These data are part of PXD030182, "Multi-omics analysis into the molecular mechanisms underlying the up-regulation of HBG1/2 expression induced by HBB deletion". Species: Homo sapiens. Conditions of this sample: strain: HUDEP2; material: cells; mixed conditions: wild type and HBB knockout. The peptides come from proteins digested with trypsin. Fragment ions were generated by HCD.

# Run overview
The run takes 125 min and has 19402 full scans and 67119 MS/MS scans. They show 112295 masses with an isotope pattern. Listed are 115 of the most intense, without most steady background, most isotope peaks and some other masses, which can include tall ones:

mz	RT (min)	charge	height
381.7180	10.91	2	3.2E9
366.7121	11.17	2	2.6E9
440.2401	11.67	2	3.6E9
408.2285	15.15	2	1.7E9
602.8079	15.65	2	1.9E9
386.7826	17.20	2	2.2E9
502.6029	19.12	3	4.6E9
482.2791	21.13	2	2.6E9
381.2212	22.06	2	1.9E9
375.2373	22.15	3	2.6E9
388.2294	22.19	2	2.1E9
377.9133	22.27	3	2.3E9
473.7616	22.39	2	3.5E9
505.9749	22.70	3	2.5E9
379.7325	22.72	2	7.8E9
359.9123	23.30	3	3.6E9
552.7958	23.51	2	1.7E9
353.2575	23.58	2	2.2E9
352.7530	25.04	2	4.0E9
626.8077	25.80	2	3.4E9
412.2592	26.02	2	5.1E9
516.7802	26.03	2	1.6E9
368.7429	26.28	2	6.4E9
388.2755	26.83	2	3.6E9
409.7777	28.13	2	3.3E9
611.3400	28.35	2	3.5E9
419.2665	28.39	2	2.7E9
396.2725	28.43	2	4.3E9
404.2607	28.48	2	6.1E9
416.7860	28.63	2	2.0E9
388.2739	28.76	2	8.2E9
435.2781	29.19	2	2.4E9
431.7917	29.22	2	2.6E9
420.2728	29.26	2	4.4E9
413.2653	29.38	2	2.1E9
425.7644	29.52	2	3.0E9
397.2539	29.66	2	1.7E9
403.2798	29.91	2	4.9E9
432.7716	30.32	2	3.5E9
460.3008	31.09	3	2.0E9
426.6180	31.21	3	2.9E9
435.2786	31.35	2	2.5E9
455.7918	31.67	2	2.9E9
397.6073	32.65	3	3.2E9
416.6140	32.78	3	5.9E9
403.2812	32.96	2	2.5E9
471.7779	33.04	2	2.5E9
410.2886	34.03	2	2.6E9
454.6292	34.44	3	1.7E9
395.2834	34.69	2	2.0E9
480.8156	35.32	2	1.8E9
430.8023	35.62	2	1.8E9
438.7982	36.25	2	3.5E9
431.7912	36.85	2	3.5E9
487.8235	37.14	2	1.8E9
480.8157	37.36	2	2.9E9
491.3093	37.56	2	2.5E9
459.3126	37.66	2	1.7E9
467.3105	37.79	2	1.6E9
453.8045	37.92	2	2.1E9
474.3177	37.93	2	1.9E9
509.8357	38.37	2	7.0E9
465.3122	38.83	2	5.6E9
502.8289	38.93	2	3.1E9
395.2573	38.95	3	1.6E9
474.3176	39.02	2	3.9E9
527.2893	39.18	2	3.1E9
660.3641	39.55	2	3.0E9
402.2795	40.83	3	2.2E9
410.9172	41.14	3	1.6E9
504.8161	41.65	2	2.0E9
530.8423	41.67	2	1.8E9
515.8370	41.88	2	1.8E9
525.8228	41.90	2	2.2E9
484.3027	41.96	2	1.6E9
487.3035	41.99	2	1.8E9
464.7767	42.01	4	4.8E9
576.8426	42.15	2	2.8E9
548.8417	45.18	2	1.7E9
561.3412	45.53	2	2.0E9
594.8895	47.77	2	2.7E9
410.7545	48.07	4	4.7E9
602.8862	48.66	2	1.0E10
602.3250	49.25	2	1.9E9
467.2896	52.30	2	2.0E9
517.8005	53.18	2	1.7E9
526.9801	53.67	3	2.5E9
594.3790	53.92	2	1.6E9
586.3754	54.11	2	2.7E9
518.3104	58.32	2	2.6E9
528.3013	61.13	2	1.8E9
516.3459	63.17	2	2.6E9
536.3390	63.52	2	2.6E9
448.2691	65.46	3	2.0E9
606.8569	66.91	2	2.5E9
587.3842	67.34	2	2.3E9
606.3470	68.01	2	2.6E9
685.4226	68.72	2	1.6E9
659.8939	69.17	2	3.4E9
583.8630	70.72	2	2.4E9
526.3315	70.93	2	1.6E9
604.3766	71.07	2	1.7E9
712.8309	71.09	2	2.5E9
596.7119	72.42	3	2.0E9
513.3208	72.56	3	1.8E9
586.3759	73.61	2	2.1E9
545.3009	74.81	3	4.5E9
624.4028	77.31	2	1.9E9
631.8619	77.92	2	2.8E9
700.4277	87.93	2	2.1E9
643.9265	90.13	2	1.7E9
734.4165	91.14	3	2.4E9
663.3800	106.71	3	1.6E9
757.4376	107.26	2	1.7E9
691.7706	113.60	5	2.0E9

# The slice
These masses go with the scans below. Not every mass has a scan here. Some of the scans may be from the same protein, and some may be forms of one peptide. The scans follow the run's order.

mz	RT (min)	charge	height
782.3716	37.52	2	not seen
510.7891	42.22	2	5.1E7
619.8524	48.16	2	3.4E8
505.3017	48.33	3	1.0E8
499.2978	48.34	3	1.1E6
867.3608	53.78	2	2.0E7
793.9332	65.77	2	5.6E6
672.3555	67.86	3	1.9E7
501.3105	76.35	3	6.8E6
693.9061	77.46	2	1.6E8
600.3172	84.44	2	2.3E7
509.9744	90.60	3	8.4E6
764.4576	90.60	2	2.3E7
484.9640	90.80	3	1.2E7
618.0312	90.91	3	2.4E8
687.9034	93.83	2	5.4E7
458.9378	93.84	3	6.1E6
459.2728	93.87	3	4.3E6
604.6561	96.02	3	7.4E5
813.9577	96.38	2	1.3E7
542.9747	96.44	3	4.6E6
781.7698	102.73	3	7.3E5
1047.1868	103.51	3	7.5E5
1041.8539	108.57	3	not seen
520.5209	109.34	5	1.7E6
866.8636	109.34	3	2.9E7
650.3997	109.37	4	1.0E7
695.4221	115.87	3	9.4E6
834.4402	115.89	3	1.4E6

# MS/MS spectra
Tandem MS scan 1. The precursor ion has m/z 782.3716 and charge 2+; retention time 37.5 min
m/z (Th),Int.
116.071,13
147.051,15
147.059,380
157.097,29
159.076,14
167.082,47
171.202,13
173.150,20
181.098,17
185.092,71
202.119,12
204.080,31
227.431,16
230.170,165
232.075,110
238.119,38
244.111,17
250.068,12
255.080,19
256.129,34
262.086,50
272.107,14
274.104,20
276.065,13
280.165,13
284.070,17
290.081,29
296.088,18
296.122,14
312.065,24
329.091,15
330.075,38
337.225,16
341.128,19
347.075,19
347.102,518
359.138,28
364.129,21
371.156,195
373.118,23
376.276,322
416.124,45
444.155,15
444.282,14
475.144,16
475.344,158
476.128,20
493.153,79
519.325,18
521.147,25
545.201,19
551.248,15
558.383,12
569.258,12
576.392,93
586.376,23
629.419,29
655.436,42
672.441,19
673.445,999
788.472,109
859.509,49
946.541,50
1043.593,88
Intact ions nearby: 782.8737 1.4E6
Candidate peptides:
1) C[+71.0371]GDC[+71.0371]PSADPTVK[+229.1629] (high, 90%)
Protein: Elongator complex protein 1 (ELP1, O95163)
Assignments:
147.059: a1
157.097: internal PS-CO
159.076: internal SA
167.082: internal PS-H2O
185.092: internal PS
204.080: a2
230.170: cleaved tag
232.075: b2
238.119: internal PSA-H2O
244.111: internal C[+71.0371]P-CO
256.129: internal PSA
262.086: internal DC[+71.0371]-CO
272.107: internal C[+71.0371]P
274.104: internal SAD
290.081: internal DC[+71.0371]
329.091: b3-H2O
341.128: internal C[+71.0371]PS-H2O
347.102: b3
359.138: internal C[+71.0371]PS
371.156: internal PSAD
376.276: y1
444.155: internal GDC[+71.0371]P
475.344: y2
493.153: a4
521.147: b4
558.383: y3-H2O
569.258: internal PSADPT
576.392: y3
655.436: y4-H2O
673.445: y4
788.472: y5
859.509: y6
946.541: y7
1043.593: y8

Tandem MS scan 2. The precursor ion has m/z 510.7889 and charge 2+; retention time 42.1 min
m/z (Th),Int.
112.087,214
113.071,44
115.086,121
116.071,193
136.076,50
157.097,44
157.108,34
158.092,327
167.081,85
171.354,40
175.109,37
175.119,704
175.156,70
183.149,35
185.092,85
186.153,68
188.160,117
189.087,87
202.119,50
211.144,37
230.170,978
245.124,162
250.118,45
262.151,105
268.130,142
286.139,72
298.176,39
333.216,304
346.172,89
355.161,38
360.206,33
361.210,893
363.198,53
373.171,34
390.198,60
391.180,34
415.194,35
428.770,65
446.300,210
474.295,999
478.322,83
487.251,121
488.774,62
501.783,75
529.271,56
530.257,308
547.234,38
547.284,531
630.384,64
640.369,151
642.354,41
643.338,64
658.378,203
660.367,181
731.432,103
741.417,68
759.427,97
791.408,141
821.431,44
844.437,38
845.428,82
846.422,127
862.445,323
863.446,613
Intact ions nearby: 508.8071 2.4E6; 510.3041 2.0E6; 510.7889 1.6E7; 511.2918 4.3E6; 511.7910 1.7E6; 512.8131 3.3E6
Candidate peptides:
1) [+229.1629]-MLPSTSR (very high, 99%)
Protein: 26S proteasome non-ATPase regulatory subunit 3 (PSMD3, O43242)
Assignments:
112.087: Imm-R-NH3
157.097: internal PS-CO
157.108: y1-H2O
158.092: y1-NH3
167.081: internal PS-H2O
175.119: y1
183.149: internal LP-CO
185.092: internal PS
189.087: internal ST
211.144: internal LP
230.170: cleaved tag
245.124: y2-NH3
262.151: y2
268.130: internal PST-H2O
286.139: internal PST
298.176: internal LPS
333.216: a1
346.172: y3-NH3
361.210: b1
363.198: y3
373.171: internal PSTS
446.300: a2
474.295: b2
501.783: precursor-H2O 2+
529.271: y5-H2O
530.257: y5-NH3
547.284: y5
630.384: a4
640.369: b4-H2O
642.354: y6-H2O
643.338: y6-NH3
658.378: b4
660.367: y6
731.432: a5
741.417: b5-H2O
759.427: b5

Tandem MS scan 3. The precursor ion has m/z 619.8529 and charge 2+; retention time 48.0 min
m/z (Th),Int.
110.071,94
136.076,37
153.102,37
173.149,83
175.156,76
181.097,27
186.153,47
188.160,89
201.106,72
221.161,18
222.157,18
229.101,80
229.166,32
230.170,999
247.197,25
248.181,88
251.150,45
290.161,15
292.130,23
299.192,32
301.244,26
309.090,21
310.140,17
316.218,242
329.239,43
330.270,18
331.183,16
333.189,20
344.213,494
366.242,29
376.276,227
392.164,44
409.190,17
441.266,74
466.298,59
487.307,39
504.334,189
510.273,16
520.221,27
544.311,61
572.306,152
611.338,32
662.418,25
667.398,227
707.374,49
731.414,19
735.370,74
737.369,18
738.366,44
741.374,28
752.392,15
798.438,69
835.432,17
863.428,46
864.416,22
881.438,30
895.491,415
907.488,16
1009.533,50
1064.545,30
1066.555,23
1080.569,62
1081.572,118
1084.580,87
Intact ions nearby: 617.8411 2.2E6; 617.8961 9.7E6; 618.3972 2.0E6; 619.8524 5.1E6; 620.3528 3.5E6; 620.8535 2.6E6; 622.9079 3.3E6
Candidate peptides:
1) [+229.1629]-NPAFM[+15.9949]GK[+229.1629] (moderate, 75%)
2) something else (very low, 25%)
Protein: Threonylcarbamoyladenosine tRNA methylthiotransferase (CDKAL1, Q5VV42), if the peptide is right
Assignments:
230.170: cleaved tag
316.218: a1
344.213: b1
376.276: y1
441.266: b2
520.221: internal PAFM[+15.9949]G
611.338: precursor-NH3 2+
798.438: y5
835.432: a6
863.428: b6
895.491: y6

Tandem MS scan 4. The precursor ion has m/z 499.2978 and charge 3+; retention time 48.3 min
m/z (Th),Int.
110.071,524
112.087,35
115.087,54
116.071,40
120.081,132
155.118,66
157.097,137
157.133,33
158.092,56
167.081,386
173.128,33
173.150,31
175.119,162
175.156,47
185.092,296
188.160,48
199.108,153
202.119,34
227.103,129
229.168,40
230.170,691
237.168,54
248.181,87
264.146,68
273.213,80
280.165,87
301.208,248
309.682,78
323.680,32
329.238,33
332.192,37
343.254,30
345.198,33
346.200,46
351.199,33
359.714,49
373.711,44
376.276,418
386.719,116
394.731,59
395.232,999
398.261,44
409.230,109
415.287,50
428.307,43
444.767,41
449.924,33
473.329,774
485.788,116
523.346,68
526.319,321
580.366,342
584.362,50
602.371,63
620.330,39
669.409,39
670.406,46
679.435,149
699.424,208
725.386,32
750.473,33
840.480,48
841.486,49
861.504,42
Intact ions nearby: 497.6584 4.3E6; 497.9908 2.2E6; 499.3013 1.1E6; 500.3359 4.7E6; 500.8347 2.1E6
Candidate peptides:
1) [+229.1629]-APQHT[-18.0106]AVGFK[+229.1629] (high, 90%)
Protein: 26S proteasome non-ATPase regulatory subunit 3 (PSMD3, O43242)
Assignments:
110.071: Imm-H
120.081: Imm-F
230.170: cleaved tag
273.213: a1
301.208: b1
323.680: b4-NH3 2+
332.192: b4 2+
373.711: b5 2+
376.276: y1
398.261: b2
409.230: b6 2+
485.788: y7 2+
523.346: y2
526.319: b3
580.366: y3
679.435: y4
750.473: y5

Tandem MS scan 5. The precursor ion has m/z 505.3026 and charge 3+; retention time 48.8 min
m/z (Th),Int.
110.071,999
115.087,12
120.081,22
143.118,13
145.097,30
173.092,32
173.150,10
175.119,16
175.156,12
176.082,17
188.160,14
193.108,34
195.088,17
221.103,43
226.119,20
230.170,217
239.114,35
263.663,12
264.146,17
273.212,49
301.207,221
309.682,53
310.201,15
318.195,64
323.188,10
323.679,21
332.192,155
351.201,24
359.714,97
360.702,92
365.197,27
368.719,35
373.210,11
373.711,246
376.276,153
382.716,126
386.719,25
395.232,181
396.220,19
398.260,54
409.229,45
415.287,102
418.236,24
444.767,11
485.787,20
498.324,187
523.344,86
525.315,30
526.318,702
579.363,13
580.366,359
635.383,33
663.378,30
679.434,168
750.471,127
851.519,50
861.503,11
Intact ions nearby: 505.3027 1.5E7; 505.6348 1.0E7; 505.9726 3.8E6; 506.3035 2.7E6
Relative to scan 4, this peptide measures about 18.01 Da heavier. The peaks in common include that scan's b2, b3, b4 2+, y1, y2, y3, y4 and y5. Shifted by that mass, divided by the ion's charge: that scan's b5 2+ to 382.716, b6 2+ to 418.236.
Candidate peptides:
1) [+229.1629]-APQHTAVGFK[+229.1629] (very high, 99%)
Protein: 26S proteasome non-ATPase regulatory subunit 3 (PSMD3, O43242)
Assignments:
110.071: Imm-H
120.081: Imm-F
145.097: internal TA-CO
173.092: internal TA
221.103: internal HT-H2O
226.119: internal PQ
230.170: cleaved tag
239.114: internal HT
273.212: a1
301.207: b1
323.188: b4-H2O 2+
323.679: b4-NH3 2+
332.192: b4 2+
373.711: b5-H2O 2+
376.276: y1
382.716: b5 2+
398.260: b2
409.229: b6-H2O 2+
418.236: b6 2+
485.787: y7-H2O 2+
498.324: a3
523.344: y2
526.318: b3
580.366: y3
635.383: a4
663.378: b4
679.434: y4
750.471: y5
851.519: y6

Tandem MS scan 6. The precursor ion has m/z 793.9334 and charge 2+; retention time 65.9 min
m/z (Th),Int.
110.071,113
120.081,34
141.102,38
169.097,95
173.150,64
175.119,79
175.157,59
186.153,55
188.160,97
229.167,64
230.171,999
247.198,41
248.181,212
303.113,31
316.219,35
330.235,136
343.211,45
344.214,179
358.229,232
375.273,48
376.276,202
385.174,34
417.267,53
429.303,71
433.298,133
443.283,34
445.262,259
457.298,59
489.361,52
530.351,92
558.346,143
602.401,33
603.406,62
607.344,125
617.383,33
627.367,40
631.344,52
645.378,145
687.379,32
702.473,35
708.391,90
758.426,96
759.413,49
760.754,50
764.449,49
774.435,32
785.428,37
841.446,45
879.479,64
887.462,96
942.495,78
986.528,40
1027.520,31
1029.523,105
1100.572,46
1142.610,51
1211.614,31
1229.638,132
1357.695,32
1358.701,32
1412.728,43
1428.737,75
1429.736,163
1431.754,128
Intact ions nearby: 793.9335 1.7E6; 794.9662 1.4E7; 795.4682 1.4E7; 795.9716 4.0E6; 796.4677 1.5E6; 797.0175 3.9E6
Candidate peptides:
1) [+229.1629]-QSLSFSTC[+71.0371]GK[+229.1629] (high, 90%)
Protein: Elongator complex protein 1 (ELP1, O95163)
Assignments:
120.081: Imm-F
230.171: cleaved tag
330.235: a1
358.229: b1
376.276: y1
417.267: a2
433.298: y2
445.262: b2
530.351: a3
558.346: b3
607.344: y3
617.383: a4
627.367: b4-H2O
645.378: b4
708.391: y4
774.435: b5-H2O
785.428: precursor-NH3 2+
879.479: b6
942.495: y6
1029.523: y7
1142.610: y8
1229.638: y9

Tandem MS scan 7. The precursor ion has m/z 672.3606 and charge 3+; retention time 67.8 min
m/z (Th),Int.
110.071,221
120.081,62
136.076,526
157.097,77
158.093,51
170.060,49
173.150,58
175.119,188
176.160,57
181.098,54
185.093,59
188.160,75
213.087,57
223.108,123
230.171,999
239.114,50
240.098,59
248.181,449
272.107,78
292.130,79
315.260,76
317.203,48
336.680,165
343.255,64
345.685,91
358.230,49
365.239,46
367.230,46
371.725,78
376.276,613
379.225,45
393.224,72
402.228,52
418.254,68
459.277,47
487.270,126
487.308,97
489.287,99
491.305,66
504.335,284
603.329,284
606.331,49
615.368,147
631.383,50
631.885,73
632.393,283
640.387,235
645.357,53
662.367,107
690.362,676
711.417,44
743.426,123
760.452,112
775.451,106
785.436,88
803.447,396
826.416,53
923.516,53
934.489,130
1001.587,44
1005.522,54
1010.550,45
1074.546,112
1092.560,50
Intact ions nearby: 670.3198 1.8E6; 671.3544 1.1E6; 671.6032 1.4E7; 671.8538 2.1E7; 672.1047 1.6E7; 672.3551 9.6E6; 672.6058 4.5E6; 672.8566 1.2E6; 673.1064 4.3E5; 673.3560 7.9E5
Candidate peptides:
1) [+229.1629]-STANSIMASYQQQK[+229.1629] (very high, 99%)
Protein: Elongator complex protein 1 (ELP1, O95163)
Assignments:
136.076: Imm-Y
230.171: cleaved tag
292.130: internal YQ
317.203: b1
376.276: y1
418.254: b2
487.308: y2-NH3
489.287: b3
504.335: y2
603.329: b4
615.368: y3-NH3
632.393: y3
662.367: a5
690.362: b5
743.426: y4-NH3
760.452: y4
775.451: a6
785.436: b6-H2O
803.447: b6
923.516: y5
934.489: b7
1005.522: b8
1010.550: y6
1074.546: b9-H2O
1092.560: b9

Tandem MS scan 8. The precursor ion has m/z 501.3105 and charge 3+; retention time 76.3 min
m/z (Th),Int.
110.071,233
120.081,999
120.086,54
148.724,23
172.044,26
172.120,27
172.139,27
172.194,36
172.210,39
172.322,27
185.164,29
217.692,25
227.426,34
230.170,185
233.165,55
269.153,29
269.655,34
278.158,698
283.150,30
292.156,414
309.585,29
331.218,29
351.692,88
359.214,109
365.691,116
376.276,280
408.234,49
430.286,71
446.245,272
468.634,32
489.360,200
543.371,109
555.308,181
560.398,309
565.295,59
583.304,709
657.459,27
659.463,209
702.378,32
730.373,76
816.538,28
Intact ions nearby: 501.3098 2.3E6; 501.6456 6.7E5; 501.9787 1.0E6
Candidate peptides:
1) [+229.1629]-ESHFIVALK[+229.1629] (very high, 99%)
Protein: Aurora kinase C (AURKC, Q9UQB9)
Assignments:
110.071: Imm-H
120.081: Imm-F
230.170: cleaved tag
283.150: b3-H2O 2+
292.156: b3 2+
331.218: a1
359.214: b1
365.691: b4 2+
376.276: y1
446.245: b2
489.360: y2
543.371: y3-NH3
555.308: a3
560.398: y3
565.295: b3-H2O
583.304: b3
659.463: y4
702.378: a4
730.373: b4

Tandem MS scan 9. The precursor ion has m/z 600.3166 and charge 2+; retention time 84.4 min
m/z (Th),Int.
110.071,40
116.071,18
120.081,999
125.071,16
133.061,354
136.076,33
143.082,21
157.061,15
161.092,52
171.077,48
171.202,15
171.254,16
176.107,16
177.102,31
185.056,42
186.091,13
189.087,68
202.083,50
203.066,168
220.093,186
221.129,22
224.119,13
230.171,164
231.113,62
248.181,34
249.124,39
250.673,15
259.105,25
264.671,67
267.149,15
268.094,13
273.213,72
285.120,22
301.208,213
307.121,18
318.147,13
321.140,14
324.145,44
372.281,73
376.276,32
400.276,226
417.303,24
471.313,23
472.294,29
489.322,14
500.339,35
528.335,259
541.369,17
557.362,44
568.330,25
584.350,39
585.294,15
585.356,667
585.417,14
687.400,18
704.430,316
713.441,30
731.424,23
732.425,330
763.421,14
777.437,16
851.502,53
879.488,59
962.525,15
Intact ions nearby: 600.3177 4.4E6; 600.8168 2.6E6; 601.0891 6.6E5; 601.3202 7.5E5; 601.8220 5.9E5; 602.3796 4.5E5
Candidate peptides:
1) [+229.1629]-AVQGFFTSN (very high, 99%)
Protein: 26S proteasome non-ATPase regulatory subunit 3 (PSMD3, O43242)
Assignments:
120.081: Imm-F
133.061: y1
161.092: internal TS-CO
171.077: internal TS-H2O
189.087: internal TS
202.083: y2-H2O
203.066: y2-NH3
220.093: y2
221.129: internal FT-CO
230.171: cleaved tag
231.113: internal FT-H2O
249.124: internal FT
273.213: a1
301.208: b1
321.140: y3
372.281: a2
400.276: b2
500.339: a3
528.335: b3
557.362: a4
568.330: b4-NH3
585.356: b4
704.430: a5
732.425: b5
851.502: a6
879.488: b6
962.525: b7-H2O

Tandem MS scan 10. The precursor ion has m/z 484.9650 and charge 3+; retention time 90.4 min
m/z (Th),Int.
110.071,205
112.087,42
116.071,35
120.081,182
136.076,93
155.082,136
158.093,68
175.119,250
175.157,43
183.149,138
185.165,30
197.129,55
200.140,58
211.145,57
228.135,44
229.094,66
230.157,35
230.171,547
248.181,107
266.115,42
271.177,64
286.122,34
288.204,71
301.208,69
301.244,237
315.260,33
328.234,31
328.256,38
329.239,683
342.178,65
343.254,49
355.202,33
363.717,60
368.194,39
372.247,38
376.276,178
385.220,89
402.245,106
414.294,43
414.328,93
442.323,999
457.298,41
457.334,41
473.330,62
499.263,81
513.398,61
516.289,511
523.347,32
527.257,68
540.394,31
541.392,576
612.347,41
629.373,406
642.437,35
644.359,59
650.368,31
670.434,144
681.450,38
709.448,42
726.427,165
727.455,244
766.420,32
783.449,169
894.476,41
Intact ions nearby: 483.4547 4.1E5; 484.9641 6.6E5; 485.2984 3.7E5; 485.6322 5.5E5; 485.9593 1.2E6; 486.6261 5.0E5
Candidate peptides:
1) [+229.1629]-VLVEGPLNNLR (very high, 99%)
Protein: Regulator of nonsense transcripts 1 (UPF1, Q92900)
Assignments:
112.087: Imm-R-NH3
155.082: internal GP
158.093: y1-NH3
175.119: y1
183.149: internal PL-CO
200.140: internal LN-CO
211.145: internal PL
228.135: internal LN
229.094: internal NN
230.171: cleaved tag
271.177: y2-NH3
288.204: y2
301.244: a1
329.239: b1
342.178: internal LNN
355.202: y6-NH3 2+
363.717: y6 2+
385.220: y3-NH3
402.245: y3
414.328: a2
442.323: b2
499.263: y4-NH3
513.398: a3
516.289: y4
541.392: b3
612.347: y5-NH3
629.373: y5
642.437: a4
670.434: b4
709.448: b5-H2O
726.427: y6
727.455: b5
766.420: y7-NH3
783.449: y7
894.476: y8-H2O

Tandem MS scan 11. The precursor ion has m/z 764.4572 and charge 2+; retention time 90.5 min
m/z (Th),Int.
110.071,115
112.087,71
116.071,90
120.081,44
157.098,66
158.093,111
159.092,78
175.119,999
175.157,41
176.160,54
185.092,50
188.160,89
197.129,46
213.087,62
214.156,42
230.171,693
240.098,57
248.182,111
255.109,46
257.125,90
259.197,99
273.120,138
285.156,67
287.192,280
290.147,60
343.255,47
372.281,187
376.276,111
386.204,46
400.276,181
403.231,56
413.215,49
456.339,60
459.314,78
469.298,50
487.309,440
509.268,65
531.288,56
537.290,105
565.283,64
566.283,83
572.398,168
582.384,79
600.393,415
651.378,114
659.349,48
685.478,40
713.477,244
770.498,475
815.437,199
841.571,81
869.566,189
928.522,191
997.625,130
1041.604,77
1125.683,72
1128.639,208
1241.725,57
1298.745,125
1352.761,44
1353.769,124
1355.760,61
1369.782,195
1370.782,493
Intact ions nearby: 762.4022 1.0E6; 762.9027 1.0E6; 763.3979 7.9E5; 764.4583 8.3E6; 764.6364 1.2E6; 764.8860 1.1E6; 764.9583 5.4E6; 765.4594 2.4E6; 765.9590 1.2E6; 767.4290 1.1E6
Candidate peptides:
1) [+229.1629]-GLSIIGVQQIDR (very high, 99%)
Protein: Threonylcarbamoyladenosine tRNA methylthiotransferase (CDKAL1, Q5VV42)
Assignments:
112.087: Imm-R-NH3
157.098: internal GV
158.093: y1-NH3
175.119: y1
230.171: cleaved tag
257.125: internal QQ
259.197: a1
273.120: y2-NH3
285.156: internal GVQ
287.192: b1
290.147: y2
372.281: a2
386.204: y3-NH3
400.276: b2
403.231: y3
413.215: internal GVQQ
459.314: a3
469.298: b3-H2O
487.309: b3
531.288: y4
572.398: a4
582.384: b4-H2O
600.393: b4
659.349: y5
685.478: a5
713.477: b5
770.498: b6
815.437: y7
841.571: a7
869.566: b7
928.522: y8
997.625: b8
1041.604: y9
1125.683: b9
1128.639: y10
1241.725: y11

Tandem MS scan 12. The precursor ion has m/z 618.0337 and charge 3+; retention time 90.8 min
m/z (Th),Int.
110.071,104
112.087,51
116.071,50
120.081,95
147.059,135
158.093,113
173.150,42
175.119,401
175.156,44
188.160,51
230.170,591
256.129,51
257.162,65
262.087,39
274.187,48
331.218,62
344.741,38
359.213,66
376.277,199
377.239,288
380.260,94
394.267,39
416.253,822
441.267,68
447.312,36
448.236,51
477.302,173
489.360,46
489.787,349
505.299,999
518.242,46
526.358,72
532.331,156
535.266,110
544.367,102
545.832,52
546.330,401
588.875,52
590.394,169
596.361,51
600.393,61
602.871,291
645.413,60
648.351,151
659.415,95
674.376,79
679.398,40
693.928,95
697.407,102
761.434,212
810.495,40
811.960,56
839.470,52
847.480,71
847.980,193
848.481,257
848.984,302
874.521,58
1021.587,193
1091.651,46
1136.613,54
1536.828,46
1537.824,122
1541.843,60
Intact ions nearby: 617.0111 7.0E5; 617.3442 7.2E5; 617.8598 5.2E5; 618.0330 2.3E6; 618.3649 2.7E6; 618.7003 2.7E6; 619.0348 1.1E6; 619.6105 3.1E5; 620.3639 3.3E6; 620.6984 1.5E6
Candidate peptides:
1) [+229.1629]-EK[+229.1629]DFIILSC[+71.0371]VR (high, 90%)
Protein: Regulator of nonsense transcripts 1 (UPF1, Q92900)
Assignments:
112.087: Imm-R-NH3
120.081: Imm-F
158.093: y1-NH3
175.119: y1
230.170: cleaved tag
257.162: y2-NH3
262.087: internal SC[+71.0371]
274.187: y2
331.218: a1
359.213: b1
416.253: b3 2+
448.236: y3
489.787: b4 2+
518.242: y4-NH3
535.266: y4
546.330: b5 2+
602.871: b6 2+
648.351: y5
659.415: b7 2+
693.928: b8-H2O 2+
761.434: y6
874.521: y7
1021.587: y8
1091.651: b5
1136.613: y9

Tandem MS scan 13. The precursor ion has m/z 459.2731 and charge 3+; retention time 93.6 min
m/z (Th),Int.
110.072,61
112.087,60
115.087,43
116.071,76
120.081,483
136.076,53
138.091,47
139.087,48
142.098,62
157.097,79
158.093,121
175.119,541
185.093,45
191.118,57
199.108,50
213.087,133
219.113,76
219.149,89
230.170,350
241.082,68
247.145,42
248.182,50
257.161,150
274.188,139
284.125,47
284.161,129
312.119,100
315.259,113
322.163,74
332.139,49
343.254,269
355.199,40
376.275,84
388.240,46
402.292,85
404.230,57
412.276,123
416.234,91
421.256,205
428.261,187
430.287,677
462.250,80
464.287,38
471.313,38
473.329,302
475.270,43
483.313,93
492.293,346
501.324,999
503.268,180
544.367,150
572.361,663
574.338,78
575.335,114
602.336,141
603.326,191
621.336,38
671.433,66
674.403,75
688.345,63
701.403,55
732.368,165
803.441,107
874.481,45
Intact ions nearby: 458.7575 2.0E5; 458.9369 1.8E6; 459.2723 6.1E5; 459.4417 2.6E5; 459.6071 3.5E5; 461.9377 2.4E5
Candidate peptides:
1) [+229.1629]-ADSVVVLLC[+71.0371]R selected as M+1 (high, 90%)
Protein: Regulator of nonsense transcripts 1 (UPF1, Q92900)
Assignments:
112.087: Imm-R-NH3
158.093: y1-NH3
175.119: y1
230.170: cleaved tag
332.139: y2-NH3
388.240: a2
416.234: b2
428.261: y7-NH3 2+
462.250: y3
475.270: a3
503.268: b3
574.338: a4
575.335: y4
602.336: b4
674.403: y5
701.403: b5

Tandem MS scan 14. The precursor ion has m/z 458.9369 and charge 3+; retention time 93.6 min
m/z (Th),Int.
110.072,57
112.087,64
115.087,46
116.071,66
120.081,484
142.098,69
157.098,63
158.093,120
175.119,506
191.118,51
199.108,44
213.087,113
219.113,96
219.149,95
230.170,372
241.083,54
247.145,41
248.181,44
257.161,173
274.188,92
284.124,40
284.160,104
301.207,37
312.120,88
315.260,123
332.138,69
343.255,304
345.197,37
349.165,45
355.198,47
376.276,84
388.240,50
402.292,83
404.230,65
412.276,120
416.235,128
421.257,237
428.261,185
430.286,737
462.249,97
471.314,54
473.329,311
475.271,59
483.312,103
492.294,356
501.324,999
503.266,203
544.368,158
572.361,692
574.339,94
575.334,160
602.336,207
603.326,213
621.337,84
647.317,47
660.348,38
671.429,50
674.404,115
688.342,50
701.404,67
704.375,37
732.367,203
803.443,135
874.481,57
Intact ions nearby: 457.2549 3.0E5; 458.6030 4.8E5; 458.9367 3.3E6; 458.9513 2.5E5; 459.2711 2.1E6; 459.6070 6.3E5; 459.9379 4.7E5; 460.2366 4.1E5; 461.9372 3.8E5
Candidate peptides:
1) [+229.1629]-ADSVVVLLC[+71.0371]R (high, 90%)
Protein: Regulator of nonsense transcripts 1 (UPF1, Q92900)
Assignments:
112.087: Imm-R-NH3
158.093: y1-NH3
175.119: y1
230.170: cleaved tag
301.207: b1
332.138: y2-NH3
349.165: y2
388.240: a2
416.235: b2
428.261: y7-NH3 2+
462.249: y3
475.271: a3
503.266: b3
574.339: a4
575.334: y4
602.336: b4
674.404: y5
701.404: b5

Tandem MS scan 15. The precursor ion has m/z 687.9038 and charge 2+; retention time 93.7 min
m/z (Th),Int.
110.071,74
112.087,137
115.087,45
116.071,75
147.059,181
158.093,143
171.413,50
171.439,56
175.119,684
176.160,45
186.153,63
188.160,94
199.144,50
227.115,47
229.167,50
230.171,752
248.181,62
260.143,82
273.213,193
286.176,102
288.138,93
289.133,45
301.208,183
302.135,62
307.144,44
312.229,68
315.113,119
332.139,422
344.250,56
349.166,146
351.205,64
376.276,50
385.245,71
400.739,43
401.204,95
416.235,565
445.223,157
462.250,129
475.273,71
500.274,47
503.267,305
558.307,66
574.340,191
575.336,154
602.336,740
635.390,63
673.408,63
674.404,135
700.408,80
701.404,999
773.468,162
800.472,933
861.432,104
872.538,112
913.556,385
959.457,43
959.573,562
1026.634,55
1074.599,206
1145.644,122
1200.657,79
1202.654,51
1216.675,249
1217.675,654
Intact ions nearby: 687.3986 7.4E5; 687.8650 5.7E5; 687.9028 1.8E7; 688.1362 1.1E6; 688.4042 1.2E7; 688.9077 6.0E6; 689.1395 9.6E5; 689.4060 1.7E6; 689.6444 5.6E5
Same neutral mass as scan 14, in a different charge state and at about the same time. Recurring here: scan 14's b3, b4, b5, y1, y2, y3, y4 and y5.
Candidate peptides:
1) [+229.1629]-ADSVVVLLC[+71.0371]R (high, 90%)
Protein: Regulator of nonsense transcripts 1 (UPF1, Q92900)
Assignments:
112.087: Imm-R-NH3
158.093: y1-NH3
175.119: y1
199.144: internal VV
230.171: cleaved tag
260.143: internal LC[+71.0371]-CO
273.213: a1
286.176: internal SVV
288.138: internal LC[+71.0371]
301.208: b1
302.135: internal DSV
312.229: internal VVL
332.139: y2-NH3
349.166: y2
385.245: internal SVVV
401.204: internal DSVV
416.235: b2
445.223: y3-NH3
462.250: y3
475.273: a3
503.267: b3
558.307: y4-NH3
574.340: a4
575.336: y4
602.336: b4
673.408: a5
674.404: y5
701.404: b5
773.468: y6
800.472: b6
872.538: y7
913.556: b7
959.573: y8
1026.634: b8
1074.599: y9

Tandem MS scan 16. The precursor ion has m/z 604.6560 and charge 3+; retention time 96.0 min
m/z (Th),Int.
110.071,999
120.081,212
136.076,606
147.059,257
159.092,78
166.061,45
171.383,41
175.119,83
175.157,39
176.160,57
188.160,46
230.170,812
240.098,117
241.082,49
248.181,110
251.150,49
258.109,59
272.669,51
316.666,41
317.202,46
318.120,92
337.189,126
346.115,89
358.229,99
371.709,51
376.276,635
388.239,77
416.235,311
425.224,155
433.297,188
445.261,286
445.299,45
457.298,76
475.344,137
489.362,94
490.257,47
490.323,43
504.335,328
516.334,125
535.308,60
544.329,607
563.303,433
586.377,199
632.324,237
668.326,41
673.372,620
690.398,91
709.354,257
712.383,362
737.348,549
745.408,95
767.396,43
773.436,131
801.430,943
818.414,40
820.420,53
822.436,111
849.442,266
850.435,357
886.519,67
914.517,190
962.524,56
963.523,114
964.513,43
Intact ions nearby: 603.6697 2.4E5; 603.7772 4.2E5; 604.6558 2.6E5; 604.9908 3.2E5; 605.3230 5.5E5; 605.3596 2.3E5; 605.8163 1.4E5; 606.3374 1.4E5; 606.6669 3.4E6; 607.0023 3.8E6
Candidate peptides: no peptide assigned

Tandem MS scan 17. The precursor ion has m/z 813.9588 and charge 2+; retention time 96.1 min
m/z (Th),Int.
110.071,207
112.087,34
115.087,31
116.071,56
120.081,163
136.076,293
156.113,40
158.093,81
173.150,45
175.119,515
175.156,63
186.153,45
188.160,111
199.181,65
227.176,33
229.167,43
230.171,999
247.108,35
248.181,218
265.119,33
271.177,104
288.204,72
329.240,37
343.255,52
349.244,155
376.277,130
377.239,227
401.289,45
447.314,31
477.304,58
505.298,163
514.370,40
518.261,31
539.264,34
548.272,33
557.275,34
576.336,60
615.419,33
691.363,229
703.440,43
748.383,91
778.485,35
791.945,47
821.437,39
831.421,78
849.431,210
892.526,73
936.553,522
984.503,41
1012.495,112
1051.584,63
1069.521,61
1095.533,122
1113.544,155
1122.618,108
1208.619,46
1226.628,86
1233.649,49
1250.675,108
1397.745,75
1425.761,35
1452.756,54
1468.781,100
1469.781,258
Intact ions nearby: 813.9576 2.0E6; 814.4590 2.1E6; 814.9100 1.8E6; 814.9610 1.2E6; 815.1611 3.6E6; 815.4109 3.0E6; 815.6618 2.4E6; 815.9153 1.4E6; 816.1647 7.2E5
Candidate peptides:
1) [+229.1629]-FQADGTYTLIIR (very high, 99%)
Protein: 26S proteasome non-ATPase regulatory subunit 3 (PSMD3, O43242)
Assignments:
112.087: Imm-R-NH3
120.081: Imm-F
136.076: Imm-Y
158.093: y1-NH3
175.119: y1
199.181: internal LI-CO
227.176: internal LI
230.171: cleaved tag
247.108: internal TY-H2O
265.119: internal TY
271.177: y2-NH3
288.204: y2
349.244: a1
377.239: b1
401.289: y3
477.304: a2
505.298: b2
514.370: y4
576.336: b3
615.419: y5
691.363: b4
748.383: b5
778.485: y6
821.437: a6
831.421: b6-H2O
849.431: b6
936.553: y8
984.503: a7
1012.495: b7
1051.584: y9
1095.533: b8-H2O
1113.544: b8
1122.618: y10
1208.619: b9-H2O
1226.628: b9
1233.649: y11-NH3
1250.675: y11

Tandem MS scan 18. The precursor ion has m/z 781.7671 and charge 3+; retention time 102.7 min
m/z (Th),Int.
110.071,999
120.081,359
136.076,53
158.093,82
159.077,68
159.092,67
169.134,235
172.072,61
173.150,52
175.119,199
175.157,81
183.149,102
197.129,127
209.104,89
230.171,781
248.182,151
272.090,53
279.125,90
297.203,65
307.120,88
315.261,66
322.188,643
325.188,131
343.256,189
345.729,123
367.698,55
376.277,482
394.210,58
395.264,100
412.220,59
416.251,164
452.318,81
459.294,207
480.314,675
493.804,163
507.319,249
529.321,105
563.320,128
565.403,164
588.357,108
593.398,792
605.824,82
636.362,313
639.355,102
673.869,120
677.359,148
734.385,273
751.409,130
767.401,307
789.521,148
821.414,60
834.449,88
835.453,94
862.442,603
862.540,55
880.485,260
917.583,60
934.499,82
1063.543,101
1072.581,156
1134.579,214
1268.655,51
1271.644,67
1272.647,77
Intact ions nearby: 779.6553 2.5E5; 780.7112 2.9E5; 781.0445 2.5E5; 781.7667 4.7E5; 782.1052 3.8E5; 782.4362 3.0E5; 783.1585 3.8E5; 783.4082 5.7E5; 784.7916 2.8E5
Candidate peptides:
1) [+229.1629]-LHIPVQSASDSVLMEMK[+229.1629] (very high, 99%)
Protein: Threonylcarbamoyladenosine tRNA methylthiotransferase (CDKAL1, Q5VV42)
Assignments:
110.071: Imm-H
159.077: internal SA
169.134: internal PV-CO
197.129: internal PV
230.171: cleaved tag
297.203: b3 2+
315.261: a1
325.188: internal PVQ
343.256: b1
345.729: b4 2+
376.277: y1
395.264: b5 2+
412.220: internal PVQS
452.318: a2
459.294: b6 2+
480.314: b2
493.804: b7-H2O 2+
507.319: y2
529.321: b8-H2O 2+
565.403: a3
593.398: b3
636.362: y3
639.355: b10 2+
673.869: b11-H2O 2+
767.401: y4
789.521: b5
880.485: y5
917.583: b6
1268.655: y9

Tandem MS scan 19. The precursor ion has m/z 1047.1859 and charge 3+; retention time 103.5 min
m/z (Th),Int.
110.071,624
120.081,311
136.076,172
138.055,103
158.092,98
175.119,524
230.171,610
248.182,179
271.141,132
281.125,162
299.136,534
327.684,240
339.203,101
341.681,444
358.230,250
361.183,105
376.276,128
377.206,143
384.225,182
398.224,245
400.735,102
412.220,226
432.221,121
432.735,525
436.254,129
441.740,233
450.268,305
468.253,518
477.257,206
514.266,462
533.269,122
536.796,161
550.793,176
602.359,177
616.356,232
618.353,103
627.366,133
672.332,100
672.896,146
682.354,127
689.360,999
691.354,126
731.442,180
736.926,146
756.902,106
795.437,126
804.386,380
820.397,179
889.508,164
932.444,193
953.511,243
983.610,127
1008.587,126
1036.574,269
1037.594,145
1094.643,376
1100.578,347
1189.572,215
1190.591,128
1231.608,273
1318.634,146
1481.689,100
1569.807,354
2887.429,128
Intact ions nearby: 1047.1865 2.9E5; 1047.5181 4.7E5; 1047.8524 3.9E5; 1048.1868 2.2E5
Candidate peptides:
1) [+229.1629]-M[+15.9949]HPALSAFPSNIFYEGSLQN[+0.9840]GVTAADR (very high, 99%)
Protein: Regulator of nonsense transcripts 1 (UPF1, Q92900)
Assignments:
110.071: Imm-H
120.081: Imm-F
136.076: Imm-Y
158.092: y1-NH3
175.119: y1
230.171: cleaved tag
281.125: internal PSN-H2O
299.136: internal PSN
341.681: b4 2+
361.183: y3
377.206: b1
398.224: b5 2+
412.220: internal PSNI
432.221: y4
432.735: b6-H2O 2+
441.740: b6 2+
450.268: b2-CH4SO
468.253: b7-H2O 2+
477.257: b7 2+
514.266: b2
533.269: y5
550.793: b8 2+
618.353: b4-CH4SO
672.332: y7-NH3
682.354: b4
689.360: y7
731.442: b5-CH4SO
795.437: b5
804.386: y8
889.508: b7-CH4SO
932.444: y9
953.511: b7
1036.574: b8-CH4SO
1100.578: b8
1189.572: y12
1318.634: y13
1481.689: y14

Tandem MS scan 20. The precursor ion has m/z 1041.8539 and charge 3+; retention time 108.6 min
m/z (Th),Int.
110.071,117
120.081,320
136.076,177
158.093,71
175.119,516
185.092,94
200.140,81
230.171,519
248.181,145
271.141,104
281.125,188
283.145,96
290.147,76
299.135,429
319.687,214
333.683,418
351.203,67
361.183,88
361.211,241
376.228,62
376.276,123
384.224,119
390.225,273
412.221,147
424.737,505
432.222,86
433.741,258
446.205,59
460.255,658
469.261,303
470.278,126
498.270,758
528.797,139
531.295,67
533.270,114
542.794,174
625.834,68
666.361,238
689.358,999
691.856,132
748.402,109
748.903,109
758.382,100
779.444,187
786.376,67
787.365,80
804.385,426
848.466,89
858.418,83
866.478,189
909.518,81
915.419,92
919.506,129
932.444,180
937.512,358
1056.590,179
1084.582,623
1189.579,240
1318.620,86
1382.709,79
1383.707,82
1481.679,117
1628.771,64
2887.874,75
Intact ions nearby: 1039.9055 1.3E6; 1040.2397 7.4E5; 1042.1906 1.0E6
Against scan 19, this peptide measures about 16.00 Da lighter. The peaks in common include scan 19's y4, y5, y7, y8, y9, y12, y13 and y14. Moved by the same mass, divided by the ion's charge: scan 19's b1 to 361.211, b2 to 498.270, b4 to 666.361, b4 2+ to 333.683, b5 to 779.444.
Candidate peptides:
1) [+229.1629]-MHPALSAFPSNIFYEGSLQN[+0.9840]GVTAADR (very high, 99%)
Protein: Regulator of nonsense transcripts 1 (UPF1, Q92900)
Assignments:
110.071: Imm-H
120.081: Imm-F
136.076: Imm-Y
158.093: y1-NH3
175.119: y1
185.092: internal PS
230.171: cleaved tag
281.125: internal PSN-H2O
290.147: y2
299.135: internal PSN
333.683: b4 2+
361.183: y3
361.211: b1
390.225: b5 2+
412.221: internal PSNI
424.737: b6-H2O 2+
432.222: y4
433.741: b6 2+
446.205: internal FPSN
460.255: b7-H2O 2+
469.261: b7 2+
470.278: a2
498.270: b2
533.270: y5
542.794: b8 2+
625.834: b10-H2O 2+
666.361: b4
689.358: y7
691.856: b11 2+
748.402: b12 2+
748.903: b12 2+ 13C
779.444: b5
786.376: y8-H2O
787.365: y8-NH3
804.385: y8
848.466: b6-H2O
866.478: b6
909.518: a7
915.419: y9-NH3
919.506: b7-H2O
932.444: y9
937.512: b7
1056.590: a8
1084.582: b8
1189.579: y12
1318.620: y13
1382.709: b11
1383.707: b11 13C
1481.679: y14
1628.771: y15

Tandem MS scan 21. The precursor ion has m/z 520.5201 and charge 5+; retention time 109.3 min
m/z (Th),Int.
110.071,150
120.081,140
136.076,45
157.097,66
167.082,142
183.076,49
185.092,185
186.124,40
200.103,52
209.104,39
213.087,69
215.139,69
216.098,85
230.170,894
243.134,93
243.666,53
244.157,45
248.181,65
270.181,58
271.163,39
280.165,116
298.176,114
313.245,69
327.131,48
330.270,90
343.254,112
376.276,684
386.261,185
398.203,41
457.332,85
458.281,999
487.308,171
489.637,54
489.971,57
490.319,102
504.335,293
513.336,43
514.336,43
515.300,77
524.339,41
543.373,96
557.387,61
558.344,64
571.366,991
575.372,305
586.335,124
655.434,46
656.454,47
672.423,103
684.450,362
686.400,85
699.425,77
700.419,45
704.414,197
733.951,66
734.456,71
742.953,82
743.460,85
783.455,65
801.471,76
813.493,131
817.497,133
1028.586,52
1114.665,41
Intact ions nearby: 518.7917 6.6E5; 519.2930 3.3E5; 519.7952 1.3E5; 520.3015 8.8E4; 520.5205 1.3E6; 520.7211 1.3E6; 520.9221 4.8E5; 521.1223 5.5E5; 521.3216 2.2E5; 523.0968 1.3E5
Candidate peptides:
1) [+229.1629]-LDIIETNVK[+229.1629]PSILEAQK[+229.1629] (very high, 99%)
Protein: Elongator complex protein 1 (ELP1, O95163)
Assignments:
157.097: internal PS-CO
167.082: internal PS-H2O
185.092: internal PS
200.103: internal AQ
215.139: internal IE-CO
216.098: internal TN
230.170: cleaved tag
243.134: internal IE
244.157: y2-NH3 2+
280.165: internal PSI-H2O
298.176: internal PSI
343.254: b1
376.276: y1
457.332: internal VK[+229.1629]
458.281: b2
487.308: y2-NH3
504.335: y2
524.339: y10 3+
543.373: a3
558.344: y3-NH3
571.366: b3
575.372: y3
655.434: internal K[+229.1629]PSI
656.454: a4
672.423: internal TNVK[+229.1629]
684.450: b4
686.400: y4-H2O
704.414: y4
733.951: b9-H2O 2+
734.456: b9-H2O 2+ 13C
742.953: b9 2+
743.460: b9 2+ 13C
813.493: b5
817.497: y5
1028.586: b7
1114.665: y8

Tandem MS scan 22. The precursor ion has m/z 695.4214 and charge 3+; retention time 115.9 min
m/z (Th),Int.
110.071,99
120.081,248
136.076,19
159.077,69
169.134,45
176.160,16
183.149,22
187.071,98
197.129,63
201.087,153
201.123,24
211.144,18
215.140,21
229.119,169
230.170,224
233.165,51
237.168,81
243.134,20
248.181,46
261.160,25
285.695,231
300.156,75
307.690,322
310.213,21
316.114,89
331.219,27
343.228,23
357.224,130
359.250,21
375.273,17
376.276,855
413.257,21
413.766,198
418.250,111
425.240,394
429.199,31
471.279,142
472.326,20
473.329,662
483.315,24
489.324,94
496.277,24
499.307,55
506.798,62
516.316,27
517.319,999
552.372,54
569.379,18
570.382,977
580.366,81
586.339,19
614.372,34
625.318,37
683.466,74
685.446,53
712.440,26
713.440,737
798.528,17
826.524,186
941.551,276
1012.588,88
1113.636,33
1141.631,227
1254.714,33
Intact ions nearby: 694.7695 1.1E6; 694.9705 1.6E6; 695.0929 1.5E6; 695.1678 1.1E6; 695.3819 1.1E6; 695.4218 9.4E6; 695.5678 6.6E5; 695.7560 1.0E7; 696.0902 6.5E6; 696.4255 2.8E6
Candidate peptides:
1) [+229.1629]-TSVPVLDAELFIPPK[+229.1629] (very high, 99%)
Protein: Elongator complex protein 1 (ELP1, O95163)
Assignments:
120.081: Imm-F
159.077: internal DA-CO
169.134: internal VP-CO
183.149: internal IP-CO
187.071: internal DA
197.129: internal VP
201.087: internal AE
201.123: internal LD-CO
211.144: internal IP
215.140: internal EL-CO
229.119: internal LD
230.170: cleaved tag
233.165: internal LF-CO
237.168: y2 2+
243.134: internal EL
261.160: internal LF
285.695: y3 2+
300.156: internal LDA
310.213: internal PVL
316.114: internal DAE
331.219: b1
359.250: y1-NH3
376.276: y1
418.250: b2
425.240: internal PVLD
429.199: internal LDAE
473.329: y2
489.324: a3
496.277: internal PVLDA
499.307: b3-H2O
517.319: b3
552.372: y3-H2O
570.382: y3
614.372: b4
625.318: internal PVLDAE
683.466: y4
685.446: a5
713.440: b5
798.528: a6
826.524: b6
941.551: b7
1012.588: b8
1113.636: a9
1141.631: b9
1254.714: b10

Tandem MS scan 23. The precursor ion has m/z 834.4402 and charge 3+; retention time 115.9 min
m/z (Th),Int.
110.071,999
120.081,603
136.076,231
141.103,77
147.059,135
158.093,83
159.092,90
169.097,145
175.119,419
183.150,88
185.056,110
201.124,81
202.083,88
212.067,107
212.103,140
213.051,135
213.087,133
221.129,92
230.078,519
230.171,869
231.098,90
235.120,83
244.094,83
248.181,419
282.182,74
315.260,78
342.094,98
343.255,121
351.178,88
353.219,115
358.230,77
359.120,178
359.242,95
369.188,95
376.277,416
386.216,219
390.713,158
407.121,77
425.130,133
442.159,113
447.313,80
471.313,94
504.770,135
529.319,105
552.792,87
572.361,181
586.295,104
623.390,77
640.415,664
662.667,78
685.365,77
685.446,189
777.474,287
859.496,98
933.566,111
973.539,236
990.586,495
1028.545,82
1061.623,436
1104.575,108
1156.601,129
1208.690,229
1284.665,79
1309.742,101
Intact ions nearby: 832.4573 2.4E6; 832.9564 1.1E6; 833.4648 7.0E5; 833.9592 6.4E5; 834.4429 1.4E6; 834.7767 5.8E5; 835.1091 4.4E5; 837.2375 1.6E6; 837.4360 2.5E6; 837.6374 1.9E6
Candidate peptides:
1) [+229.1629]-QLTIC[+71.0371]NMLQGATELVAEPNR (high, 90%)
Protein: Leucine-rich repeat-containing protein 41 (LRRC41, Q15345)
Assignments:
158.093: y1-NH3
175.119: y1
230.171: cleaved tag
358.230: b1
369.188: y3-NH3
386.216: y3
471.313: b2
572.361: b3
586.295: y5
685.365: y6
685.446: b4
859.496: b5
973.539: b6
1028.545: y9
1104.575: b7
1156.601: y11
1284.665: y12

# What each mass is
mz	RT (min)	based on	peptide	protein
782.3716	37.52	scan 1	C[+71.0371]GDC[+71.0371]PSADPTVK[+229.1629]	ELP1
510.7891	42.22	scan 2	[+229.1629]-MLPSTSR	PSMD3
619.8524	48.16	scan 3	[+229.1629]-NPAFM[+15.9949]GK[+229.1629] (uncertain)	CDKAL1, if the peptide is right
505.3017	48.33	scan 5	[+229.1629]-APQHTAVGFK[+229.1629]	PSMD3
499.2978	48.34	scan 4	[+229.1629]-APQHT[-18.0106]AVGFK[+229.1629]	PSMD3
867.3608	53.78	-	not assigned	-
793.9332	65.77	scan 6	[+229.1629]-QSLSFSTC[+71.0371]GK[+229.1629]	ELP1
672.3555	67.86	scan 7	[+229.1629]-STANSIMASYQQQK[+229.1629]	ELP1
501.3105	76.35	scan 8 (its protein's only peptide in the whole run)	[+229.1629]-ESHFIVALK[+229.1629]	AURKC (rests on one peptide)
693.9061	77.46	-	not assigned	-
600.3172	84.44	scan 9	[+229.1629]-AVQGFFTSN	PSMD3
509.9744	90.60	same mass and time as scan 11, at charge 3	[+229.1629]-GLSIIGVQQIDR	CDKAL1
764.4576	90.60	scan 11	[+229.1629]-GLSIIGVQQIDR	CDKAL1
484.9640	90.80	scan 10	[+229.1629]-VLVEGPLNNLR	UPF1
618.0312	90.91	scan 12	[+229.1629]-EK[+229.1629]DFIILSC[+71.0371]VR	UPF1
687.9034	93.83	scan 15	[+229.1629]-ADSVVVLLC[+71.0371]R	UPF1
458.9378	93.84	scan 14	[+229.1629]-ADSVVVLLC[+71.0371]R	UPF1
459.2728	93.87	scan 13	[+229.1629]-ADSVVVLLC[+71.0371]R selected as M+1	UPF1
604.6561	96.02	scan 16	not assigned	-
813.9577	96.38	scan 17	[+229.1629]-FQADGTYTLIIR	PSMD3
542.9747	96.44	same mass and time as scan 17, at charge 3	[+229.1629]-FQADGTYTLIIR	PSMD3
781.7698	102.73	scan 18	[+229.1629]-LHIPVQSASDSVLMEMK[+229.1629]	CDKAL1
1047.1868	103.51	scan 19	[+229.1629]-M[+15.9949]HPALSAFPSNIFYEGSLQN[+0.9840]GVTAADR	UPF1
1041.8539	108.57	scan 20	[+229.1629]-MHPALSAFPSNIFYEGSLQN[+0.9840]GVTAADR	UPF1
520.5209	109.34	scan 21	[+229.1629]-LDIIETNVK[+229.1629]PSILEAQK[+229.1629]	ELP1
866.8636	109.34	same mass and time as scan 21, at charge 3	[+229.1629]-LDIIETNVK[+229.1629]PSILEAQK[+229.1629]	ELP1
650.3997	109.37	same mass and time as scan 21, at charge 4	[+229.1629]-LDIIETNVK[+229.1629]PSILEAQK[+229.1629]	ELP1
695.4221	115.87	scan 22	[+229.1629]-TSVPVLDAELFIPPK[+229.1629]	ELP1
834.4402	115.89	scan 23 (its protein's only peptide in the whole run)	[+229.1629]-QLTIC[+71.0371]NMLQGATELVAEPNR	LRRC41 (rests on one peptide)

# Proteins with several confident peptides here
- Scans 1, 6, 7, 21 and 22: 5 peptides of Elongator complex protein 1 (ELP1, O95163). These scans cover residues 334-343, 453-464, 1102-1118 and 1291-1319 of its 1332 residues.
- Scans 2, 4, 5, 9 and 17: 4 peptides of 26S proteasome non-ATPase regulatory subunit 3 (PSMD3, O43242). These scans cover residues 100-106, 116-124, 316-325 and 386-397 of its 534 residues.
- Scans 10, 12, 13, 14, 15, 19 and 20: 4 peptides of Regulator of nonsense transcripts 1 (UPF1, Q92900). These scans cover residues 201-210, 715-741, 844-854 and 908-918 of its 1129 residues.
- Scans 11 and 18: 2 peptides of Threonylcarbamoyladenosine tRNA methylthiotransferase (CDKAL1, Q5VV42). These scans cover residues 151-162 and 318-334 of its 579 residues. Scan 3 may belong here too.